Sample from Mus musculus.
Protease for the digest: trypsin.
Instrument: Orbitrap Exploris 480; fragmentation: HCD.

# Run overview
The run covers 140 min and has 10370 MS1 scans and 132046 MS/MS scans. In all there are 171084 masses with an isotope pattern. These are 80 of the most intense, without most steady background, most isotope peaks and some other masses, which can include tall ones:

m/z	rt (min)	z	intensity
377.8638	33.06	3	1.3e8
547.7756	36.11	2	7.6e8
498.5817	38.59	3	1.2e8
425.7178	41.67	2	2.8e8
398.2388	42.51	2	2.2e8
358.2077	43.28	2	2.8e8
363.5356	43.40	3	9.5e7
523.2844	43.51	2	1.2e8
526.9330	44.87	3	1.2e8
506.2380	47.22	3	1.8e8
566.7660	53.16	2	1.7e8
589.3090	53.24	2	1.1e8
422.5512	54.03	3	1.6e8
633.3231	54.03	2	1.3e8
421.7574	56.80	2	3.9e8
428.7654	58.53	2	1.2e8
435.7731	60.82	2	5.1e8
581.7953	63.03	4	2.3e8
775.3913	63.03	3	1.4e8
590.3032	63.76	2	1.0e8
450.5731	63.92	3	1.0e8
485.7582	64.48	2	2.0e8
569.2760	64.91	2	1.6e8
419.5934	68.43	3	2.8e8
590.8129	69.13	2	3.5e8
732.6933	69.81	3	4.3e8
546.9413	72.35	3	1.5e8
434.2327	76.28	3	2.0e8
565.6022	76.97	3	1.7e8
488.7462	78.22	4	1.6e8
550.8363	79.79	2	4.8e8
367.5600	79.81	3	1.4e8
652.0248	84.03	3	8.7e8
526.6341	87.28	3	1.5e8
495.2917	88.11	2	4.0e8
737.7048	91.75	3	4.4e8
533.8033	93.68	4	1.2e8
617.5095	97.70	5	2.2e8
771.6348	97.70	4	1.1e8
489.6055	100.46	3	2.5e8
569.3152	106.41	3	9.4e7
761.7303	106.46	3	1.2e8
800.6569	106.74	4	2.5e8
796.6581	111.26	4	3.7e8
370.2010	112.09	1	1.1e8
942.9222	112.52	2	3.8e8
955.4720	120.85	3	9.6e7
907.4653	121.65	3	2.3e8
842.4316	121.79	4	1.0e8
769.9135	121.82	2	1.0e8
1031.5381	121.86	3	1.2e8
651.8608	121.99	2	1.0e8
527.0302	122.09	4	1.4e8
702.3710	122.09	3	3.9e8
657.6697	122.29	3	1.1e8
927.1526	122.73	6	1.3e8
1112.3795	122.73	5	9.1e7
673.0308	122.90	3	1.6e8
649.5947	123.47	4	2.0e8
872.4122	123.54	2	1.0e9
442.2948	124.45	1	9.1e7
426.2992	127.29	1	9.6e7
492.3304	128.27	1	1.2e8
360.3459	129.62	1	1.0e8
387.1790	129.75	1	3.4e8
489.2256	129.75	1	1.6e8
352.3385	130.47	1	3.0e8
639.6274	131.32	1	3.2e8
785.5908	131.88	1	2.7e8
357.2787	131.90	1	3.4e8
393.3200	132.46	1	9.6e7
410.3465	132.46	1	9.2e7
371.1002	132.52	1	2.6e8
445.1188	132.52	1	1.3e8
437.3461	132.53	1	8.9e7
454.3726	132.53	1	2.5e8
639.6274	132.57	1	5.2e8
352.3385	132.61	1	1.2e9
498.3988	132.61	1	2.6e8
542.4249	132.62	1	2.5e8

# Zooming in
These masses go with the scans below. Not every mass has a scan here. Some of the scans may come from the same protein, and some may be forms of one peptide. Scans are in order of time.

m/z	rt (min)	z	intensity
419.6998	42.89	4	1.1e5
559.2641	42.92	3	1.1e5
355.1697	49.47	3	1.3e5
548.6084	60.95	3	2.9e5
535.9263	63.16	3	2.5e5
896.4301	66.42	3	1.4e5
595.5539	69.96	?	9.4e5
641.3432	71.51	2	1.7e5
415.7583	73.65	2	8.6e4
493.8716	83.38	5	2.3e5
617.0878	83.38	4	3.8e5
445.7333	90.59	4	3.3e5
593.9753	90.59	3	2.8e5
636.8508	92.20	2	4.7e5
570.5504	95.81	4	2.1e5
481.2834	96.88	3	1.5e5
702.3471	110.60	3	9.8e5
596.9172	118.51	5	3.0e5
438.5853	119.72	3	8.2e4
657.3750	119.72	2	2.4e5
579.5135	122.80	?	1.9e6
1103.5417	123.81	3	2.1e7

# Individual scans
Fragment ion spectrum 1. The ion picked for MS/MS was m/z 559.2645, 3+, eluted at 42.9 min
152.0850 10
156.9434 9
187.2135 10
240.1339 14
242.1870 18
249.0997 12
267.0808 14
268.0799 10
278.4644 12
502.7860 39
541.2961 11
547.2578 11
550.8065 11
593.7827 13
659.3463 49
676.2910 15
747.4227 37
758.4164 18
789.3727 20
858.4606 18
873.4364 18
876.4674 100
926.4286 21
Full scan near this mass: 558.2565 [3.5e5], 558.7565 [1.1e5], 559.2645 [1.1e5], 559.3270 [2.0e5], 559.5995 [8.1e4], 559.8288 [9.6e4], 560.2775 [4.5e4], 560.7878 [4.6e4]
Match: QHADNIAHLEDAGER
Probability correct: 90%
From: Tripartite motif-containing protein 14 (Trim14, Q8BVW3)
Peak labels: [(547.2578, "y5"), (676.2910, "y6"), (789.3727, "y7"), (926.4286, "y8"), (249.0997, "b2-NH3")]

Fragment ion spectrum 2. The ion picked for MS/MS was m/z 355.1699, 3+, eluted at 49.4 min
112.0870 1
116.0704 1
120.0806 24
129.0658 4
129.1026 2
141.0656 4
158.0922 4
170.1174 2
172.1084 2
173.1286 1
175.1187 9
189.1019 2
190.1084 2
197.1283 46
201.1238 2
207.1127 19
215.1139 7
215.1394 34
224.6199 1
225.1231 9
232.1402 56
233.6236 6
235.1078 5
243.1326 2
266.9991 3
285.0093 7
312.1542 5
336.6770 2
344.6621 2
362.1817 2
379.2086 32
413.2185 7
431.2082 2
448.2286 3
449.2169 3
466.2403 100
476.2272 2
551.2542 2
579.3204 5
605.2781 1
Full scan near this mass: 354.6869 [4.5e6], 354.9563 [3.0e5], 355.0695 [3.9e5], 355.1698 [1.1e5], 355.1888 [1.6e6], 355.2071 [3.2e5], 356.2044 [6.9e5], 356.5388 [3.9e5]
Match: EFVHGDFGR
Probability correct: 99%
From: tRNA pseudouridine synthase Pus10 (Pus10, Q9D3U0)
Peak labels: [(175.1187, "y1"), (232.1402, "y2"), (379.2086, "y3"), (190.1084, "y3 2+"), (551.2542, "y5"), (344.6621, "y6 2+"), (312.1542, "y8 3+"), (158.0922, "y1-NH3"), (215.1139, "y2-NH3"), (362.1817, "y3-NH3"), (476.2272, "y4-H2O"), (112.0870, "imm R-NH3"), (120.0806, "imm F")]

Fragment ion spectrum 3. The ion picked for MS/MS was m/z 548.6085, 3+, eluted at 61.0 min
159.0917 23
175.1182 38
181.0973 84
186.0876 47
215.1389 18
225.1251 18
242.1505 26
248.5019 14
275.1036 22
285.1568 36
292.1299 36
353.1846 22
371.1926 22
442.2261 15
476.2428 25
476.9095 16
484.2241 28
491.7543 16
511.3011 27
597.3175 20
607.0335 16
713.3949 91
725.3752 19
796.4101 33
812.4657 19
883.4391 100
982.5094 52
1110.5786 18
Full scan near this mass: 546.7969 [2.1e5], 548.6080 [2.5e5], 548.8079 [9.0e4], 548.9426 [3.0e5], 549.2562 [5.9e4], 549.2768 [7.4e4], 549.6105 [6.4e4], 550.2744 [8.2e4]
Match: YQELQVSAQLHGDR
Probability correct: 99%
Peak labels: [(175.1182, "y1"), (484.2241, "y4"), (597.3175, "y5"), (725.3752, "y6"), (796.4101, "y7"), (883.4391, "y8"), (442.2261, "y8 2+"), (982.5094, "y9"), (491.7543, "y9 2+"), (1110.5786, "y10"), (292.1299, "b2"), (275.1036, "b2-NH3"), (242.1505, "LQ internal"), (353.1846, "QEL-H2O internal"), (371.1926, "QEL internal")]

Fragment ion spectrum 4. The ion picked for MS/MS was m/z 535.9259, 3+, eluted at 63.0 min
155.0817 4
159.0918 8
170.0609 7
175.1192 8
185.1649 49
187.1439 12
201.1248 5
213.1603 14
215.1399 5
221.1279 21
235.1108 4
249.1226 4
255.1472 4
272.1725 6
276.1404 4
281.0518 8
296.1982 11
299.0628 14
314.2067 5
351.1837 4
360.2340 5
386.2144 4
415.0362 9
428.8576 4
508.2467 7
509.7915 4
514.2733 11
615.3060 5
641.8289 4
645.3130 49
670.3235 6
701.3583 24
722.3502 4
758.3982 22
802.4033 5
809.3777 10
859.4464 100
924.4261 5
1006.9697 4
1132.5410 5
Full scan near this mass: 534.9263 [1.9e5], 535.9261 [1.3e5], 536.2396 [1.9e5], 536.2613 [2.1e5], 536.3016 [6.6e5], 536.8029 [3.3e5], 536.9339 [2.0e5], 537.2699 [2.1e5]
Match: TFQPGSWTPEDGKR
Probability correct: 99%
From: NADH dehydrogenase [ubiquinone] 1 alpha subcomplex assembly factor 2 (Ndufaf2, Q59J78)
Peak labels: [(175.1192, "y1"), (360.2340, "y3"), (701.3583, "y6"), (351.1837, "y6 2+"), (802.4033, "y7"), (1132.5410, "y10"), (615.3060, "y11 2+"), (249.1226, "b2"), (670.3235, "y12-H2O 2+"), (221.1279, "a2"), (159.0918, "imm W")]

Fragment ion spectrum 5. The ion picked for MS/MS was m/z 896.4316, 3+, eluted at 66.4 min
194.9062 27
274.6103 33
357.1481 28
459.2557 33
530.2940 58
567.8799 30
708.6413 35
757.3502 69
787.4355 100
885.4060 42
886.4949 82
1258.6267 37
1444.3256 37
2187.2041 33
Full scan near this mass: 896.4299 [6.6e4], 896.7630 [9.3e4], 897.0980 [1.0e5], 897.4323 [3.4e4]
Match: QREDEVQAGDTTVEDQVGTVASGPAK
Probability correct: 90%
From: Leucine-rich repeat flightless-interacting protein 1 (Lrrfip1, Q3UZ39)
Peak labels: [(459.2557, "y5"), (530.2940, "y6"), (787.4355, "y9"), (886.4949, "y10"), (1258.6267, "y13"), (757.3502, "b6"), (885.4060, "b7")]

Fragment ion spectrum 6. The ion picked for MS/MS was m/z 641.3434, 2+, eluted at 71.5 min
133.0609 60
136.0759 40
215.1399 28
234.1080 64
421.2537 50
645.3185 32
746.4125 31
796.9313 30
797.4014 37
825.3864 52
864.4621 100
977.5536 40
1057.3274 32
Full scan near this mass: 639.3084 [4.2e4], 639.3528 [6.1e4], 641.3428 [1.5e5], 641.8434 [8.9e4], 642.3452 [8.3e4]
Match: HGIILNSEIATN
Probability correct: 90%
From: Leucine-rich repeat flightless-interacting protein 1 (Lrrfip1, Q3UZ39)
Peak labels: [(133.0609, "y1"), (234.1080, "y2"), (421.2537, "b4"), (864.4621, "b8"), (977.5536, "b9")]

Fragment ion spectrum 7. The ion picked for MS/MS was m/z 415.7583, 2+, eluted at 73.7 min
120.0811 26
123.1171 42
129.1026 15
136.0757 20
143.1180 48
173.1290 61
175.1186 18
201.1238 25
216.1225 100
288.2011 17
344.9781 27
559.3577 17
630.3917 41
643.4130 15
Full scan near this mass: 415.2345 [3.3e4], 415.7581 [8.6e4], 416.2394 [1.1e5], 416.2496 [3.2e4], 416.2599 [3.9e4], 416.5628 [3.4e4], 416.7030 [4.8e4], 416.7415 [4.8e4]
Match: SLASLALR
Probability correct: 85%
From: Acyl-coenzyme A thioesterase MBLAC2 (Mblac2, Q8BL86)
Peak labels: [(175.1186, "y1"), (288.2011, "y2"), (559.3577, "y5"), (630.3917, "y6"), (201.1238, "b2"), (173.1290, "a2")]

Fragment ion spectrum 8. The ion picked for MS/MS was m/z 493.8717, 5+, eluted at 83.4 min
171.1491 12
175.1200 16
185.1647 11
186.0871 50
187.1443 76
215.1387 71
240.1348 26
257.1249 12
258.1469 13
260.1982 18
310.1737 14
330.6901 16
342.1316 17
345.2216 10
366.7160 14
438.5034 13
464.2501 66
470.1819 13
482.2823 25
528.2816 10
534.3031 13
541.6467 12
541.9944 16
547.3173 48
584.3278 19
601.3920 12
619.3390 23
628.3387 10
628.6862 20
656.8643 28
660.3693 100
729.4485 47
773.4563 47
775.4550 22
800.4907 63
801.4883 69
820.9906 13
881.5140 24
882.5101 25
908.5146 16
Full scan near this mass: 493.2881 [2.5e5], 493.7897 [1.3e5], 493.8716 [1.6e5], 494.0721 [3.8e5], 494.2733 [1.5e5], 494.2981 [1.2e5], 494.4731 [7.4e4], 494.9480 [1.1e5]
Match: ASVVPEDQPLRLEAVEIHHGIR
Probability correct: 90%
From: Protein THEMIS2 (Themis2, Q91YX0)
Peak labels: [(175.1200, "y1"), (345.2216, "y3"), (482.2823, "y4"), (619.3390, "y5"), (310.1737, "y5 2+"), (366.7160, "y6 2+"), (547.3173, "y14 3+"), (628.3387, "y16 3+"), (258.1469, "b3"), (240.1348, "b3-H2O")]
Probably mixed in: NAAGALDLLK, 2+, precursor 493.29. Ions: b2 186.0871, b3 257.1249, y2 260.1982, y5 601.3920, y7 729.4485, y8 800.4907

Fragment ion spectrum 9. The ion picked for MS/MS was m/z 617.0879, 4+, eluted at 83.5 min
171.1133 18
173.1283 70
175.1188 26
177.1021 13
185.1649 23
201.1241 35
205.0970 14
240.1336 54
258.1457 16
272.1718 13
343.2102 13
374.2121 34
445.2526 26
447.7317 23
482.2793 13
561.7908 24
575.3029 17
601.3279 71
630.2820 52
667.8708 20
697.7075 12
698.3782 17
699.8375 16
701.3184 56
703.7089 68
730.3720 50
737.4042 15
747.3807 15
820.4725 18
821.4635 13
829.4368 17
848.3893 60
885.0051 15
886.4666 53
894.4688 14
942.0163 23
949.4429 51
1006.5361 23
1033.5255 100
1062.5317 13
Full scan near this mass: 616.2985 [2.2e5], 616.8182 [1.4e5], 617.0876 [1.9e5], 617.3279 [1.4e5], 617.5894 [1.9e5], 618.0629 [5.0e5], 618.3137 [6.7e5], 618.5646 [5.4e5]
Same neutral mass as scan 8, in a different charge state and at about the same time. The peaks in common include scan 8's b3, y1 and y4.
Match: ASVVPEDQPLRLEAVEIHHGIR
Probability correct: 90%
From: Protein THEMIS2 (Themis2, Q91YX0)
Peak labels: [(175.1188, "y1"), (482.2793, "y4"), (820.4725, "y14 2+"), (942.0163, "y16 2+"), (1006.5361, "y17 2+"), (703.7089, "y18 3+"), (258.1457, "b3"), (240.1336, "b3-H2O")]

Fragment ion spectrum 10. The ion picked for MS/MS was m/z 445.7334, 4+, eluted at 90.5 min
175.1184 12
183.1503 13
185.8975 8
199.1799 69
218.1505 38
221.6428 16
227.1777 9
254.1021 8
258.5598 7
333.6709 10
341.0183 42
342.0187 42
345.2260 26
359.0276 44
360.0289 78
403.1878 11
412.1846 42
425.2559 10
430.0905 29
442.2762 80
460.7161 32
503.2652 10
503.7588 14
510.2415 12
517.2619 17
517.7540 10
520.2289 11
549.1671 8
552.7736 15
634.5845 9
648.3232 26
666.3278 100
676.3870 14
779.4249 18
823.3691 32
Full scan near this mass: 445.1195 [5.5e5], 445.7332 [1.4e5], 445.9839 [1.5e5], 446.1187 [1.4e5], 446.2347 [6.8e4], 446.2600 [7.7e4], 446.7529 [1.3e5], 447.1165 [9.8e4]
Match: DTRHPTDPLASFPGLR
Probability correct: 99%
From: Protein THEMIS2 (Themis2, Q91YX0)
Peak labels: [(175.1184, "y1"), (345.2260, "y3"), (442.2762, "y4"), (221.6428, "y4 2+"), (676.3870, "y6"), (510.2415, "b4"), (823.3691, "b7"), (412.1846, "b7 2+"), (460.7161, "b8 2+"), (517.2619, "b9 2+"), (552.7736, "b10 2+"), (425.2559, "y4-NH3"), (403.1878, "b7-H2O 2+")]

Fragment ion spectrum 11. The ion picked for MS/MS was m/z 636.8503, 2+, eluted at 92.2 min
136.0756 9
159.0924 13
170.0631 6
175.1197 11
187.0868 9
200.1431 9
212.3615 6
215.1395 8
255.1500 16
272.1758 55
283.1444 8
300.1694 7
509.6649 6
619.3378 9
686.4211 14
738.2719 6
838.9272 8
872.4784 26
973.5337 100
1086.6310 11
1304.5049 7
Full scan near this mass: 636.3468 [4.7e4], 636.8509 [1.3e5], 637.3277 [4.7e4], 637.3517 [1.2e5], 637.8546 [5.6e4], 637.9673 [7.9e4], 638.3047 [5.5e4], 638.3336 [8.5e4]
Match: WITGEGEIVLR
Probability correct: 99%
From: Polyunsaturated fatty acid 5-lipoxygenase (Alox5, P48999)
Peak labels: [(175.1197, "y1"), (686.4211, "y6"), (872.4784, "y8"), (973.5337, "y9"), (1086.6310, "y10"), (300.1694, "b2"), (272.1758, "a2"), (215.1395, "IT internal"), (159.0924, "imm W")]

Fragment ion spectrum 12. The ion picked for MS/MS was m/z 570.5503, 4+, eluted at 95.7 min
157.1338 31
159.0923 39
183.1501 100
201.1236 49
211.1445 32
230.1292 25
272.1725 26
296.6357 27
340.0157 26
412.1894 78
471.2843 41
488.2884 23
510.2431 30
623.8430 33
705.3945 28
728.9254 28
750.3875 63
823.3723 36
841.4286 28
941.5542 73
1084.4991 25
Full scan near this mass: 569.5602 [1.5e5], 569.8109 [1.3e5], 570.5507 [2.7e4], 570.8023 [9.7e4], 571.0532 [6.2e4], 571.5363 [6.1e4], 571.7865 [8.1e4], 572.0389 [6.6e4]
Compared with scan 10, the neutral mass is about 499.27 Da heavier. Recurring here: scan 10's b4, b7 and b7 2+. Shifted by that mass: scan 10's y4 to 941.5542 (y8 here).
Match: DTRHPTDPLASFPGLRLEEK
Probability correct: 60%
From: Protein THEMIS2 (Themis2, Q91YX0), if the peptide is right
Peak labels: [(941.5542, "y8"), (623.8430, "y11 2+"), (510.2431, "b4"), (823.3723, "b7"), (412.1894, "b7 2+")]

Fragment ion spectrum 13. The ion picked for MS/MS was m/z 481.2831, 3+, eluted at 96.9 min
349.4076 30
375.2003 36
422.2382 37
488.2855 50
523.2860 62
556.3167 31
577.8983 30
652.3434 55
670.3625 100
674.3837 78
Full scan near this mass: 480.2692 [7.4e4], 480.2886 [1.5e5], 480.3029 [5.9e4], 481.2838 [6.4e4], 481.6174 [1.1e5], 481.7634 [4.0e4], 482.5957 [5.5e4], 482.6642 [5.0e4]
Match: KNLEAIVSVIAER
Probability correct: 90%
From: Polyunsaturated fatty acid 5-lipoxygenase (Alox5, P48999)
Peak labels: [(375.2003, "y3"), (488.2855, "y4"), (674.3837, "y6"), (556.3167, "b5")]

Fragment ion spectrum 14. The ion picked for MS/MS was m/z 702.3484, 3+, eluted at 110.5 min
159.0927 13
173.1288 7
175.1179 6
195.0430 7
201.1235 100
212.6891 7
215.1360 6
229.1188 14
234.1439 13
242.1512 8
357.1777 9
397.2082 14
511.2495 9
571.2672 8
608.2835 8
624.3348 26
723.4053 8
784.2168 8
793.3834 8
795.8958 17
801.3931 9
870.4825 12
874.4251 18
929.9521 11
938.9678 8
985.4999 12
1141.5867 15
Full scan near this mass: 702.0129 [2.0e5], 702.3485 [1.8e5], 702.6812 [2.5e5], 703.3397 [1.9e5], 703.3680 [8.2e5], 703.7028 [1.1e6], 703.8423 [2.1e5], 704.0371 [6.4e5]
Match: DIQFDSEKGVDFVLNYSK as its M+1 isotope
Probability correct: 99%
From: Polyunsaturated fatty acid 5-lipoxygenase (Alox5, P48999)
Peak labels: [(234.1439, "y2"), (397.2082, "y3"), (511.2495, "y4"), (624.3348, "y5"), (723.4053, "y6"), (870.4825, "y7"), (985.4999, "y8"), (1141.5867, "y10"), (874.4251, "y15 2+"), (229.1188, "b2"), (357.1777, "b3"), (929.9521, "y16-NH3 2+"), (201.1235, "a2"), (242.1512, "IQ internal")]

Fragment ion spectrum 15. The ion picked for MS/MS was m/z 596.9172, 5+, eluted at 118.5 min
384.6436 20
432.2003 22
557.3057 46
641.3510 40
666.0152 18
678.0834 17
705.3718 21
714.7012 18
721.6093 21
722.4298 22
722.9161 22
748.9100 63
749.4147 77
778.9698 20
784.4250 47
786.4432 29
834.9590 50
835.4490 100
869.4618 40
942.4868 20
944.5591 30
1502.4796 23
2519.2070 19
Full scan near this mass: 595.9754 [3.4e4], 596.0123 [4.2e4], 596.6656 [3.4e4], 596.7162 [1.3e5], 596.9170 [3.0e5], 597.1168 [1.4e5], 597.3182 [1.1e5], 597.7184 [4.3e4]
Match: IPSTLEVEVEDVTASSQHIHFFKPLR as its M+1 isotope
Probability correct: 60%
From: Protein THEMIS2 (Themis2, Q91YX0), if the peptide is right
Peak labels: [(944.5591, "y7"), (748.9100, "y12 2+"), (784.4250, "y13 2+"), (834.9590, "y14 2+"), (641.3510, "b6"), (869.4618, "b8"), (432.2003, "HFF internal"), (749.4147, "y12 2+ isotope")]

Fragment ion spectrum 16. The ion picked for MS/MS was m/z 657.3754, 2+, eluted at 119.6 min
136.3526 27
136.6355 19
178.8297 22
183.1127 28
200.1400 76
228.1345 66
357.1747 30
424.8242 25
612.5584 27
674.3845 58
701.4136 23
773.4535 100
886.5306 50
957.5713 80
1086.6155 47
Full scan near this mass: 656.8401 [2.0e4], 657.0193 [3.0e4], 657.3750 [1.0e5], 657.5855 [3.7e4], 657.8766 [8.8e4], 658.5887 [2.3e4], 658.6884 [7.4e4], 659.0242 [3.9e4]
Match: NLEAIVSVIAER
Probability correct: 90%
From: Polyunsaturated fatty acid 5-lipoxygenase (Alox5, P48999)
Peak labels: [(674.3845, "y6"), (773.4535, "y7"), (886.5306, "y8"), (957.5713, "y9"), (1086.6155, "y10"), (228.1345, "b2"), (357.1747, "b3"), (200.1400, "a2")]

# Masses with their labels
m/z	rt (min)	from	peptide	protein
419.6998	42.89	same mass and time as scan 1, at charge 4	QHADNIAHLEDAGER	Trim14
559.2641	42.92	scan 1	QHADNIAHLEDAGER	Trim14
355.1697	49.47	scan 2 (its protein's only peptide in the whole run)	EFVHGDFGR	Pus10 (rests on one peptide)
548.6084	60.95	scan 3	YQELQVSAQLHGDR	-
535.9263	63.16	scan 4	TFQPGSWTPEDGKR	Ndufaf2
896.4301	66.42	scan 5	QREDEVQAGDTTVEDQVGTVASGPAK	Lrrfip1
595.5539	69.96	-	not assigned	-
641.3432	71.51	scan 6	HGIILNSEIATN	Lrrfip1
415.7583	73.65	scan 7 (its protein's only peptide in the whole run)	SLASLALR	Mblac2 (rests on one peptide)
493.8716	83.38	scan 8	ASVVPEDQPLRLEAVEIHHGIR	Themis2
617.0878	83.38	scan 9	ASVVPEDQPLRLEAVEIHHGIR	Themis2
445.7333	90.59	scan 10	DTRHPTDPLASFPGLR	Themis2
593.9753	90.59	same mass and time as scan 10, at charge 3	DTRHPTDPLASFPGLR	Themis2
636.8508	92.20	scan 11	WITGEGEIVLR	Alox5
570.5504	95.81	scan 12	DTRHPTDPLASFPGLRLEEK (uncertain)	Themis2, if the peptide is right
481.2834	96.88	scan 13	KNLEAIVSVIAER	Alox5
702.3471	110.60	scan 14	DIQFDSEKGVDFVLNYSK as its M+1 isotope	Alox5
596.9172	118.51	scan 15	IPSTLEVEVEDVTASSQHIHFFKPLR as its M+1 isotope (uncertain)	Themis2, if the peptide is right
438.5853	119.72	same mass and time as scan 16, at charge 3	NLEAIVSVIAER	Alox5
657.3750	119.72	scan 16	NLEAIVSVIAER	Alox5
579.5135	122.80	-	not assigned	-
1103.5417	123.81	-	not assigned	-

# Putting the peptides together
- Scans 5 and 6: 2 peptides of Leucine-rich repeat flightless-interacting protein 1 (Lrrfip1, Q3UZ39). These scans cover residues 195-206 and 407-432 of its 729 residues.
- Scans 8, 9 and 10: 2 peptides of Protein THEMIS2 (Themis2, Q91YX0). These scans cover residues 121-142 and 462-477 of its 663 residues. Scans 12 and 15 may belong here too.
- Scans 11, 13, 14 and 16: 4 peptides of Polyunsaturated fatty acid 5-lipoxygenase (Alox5, P48999). These scans cover residues 103-113, 167-184 and 640-652 of its 674 residues.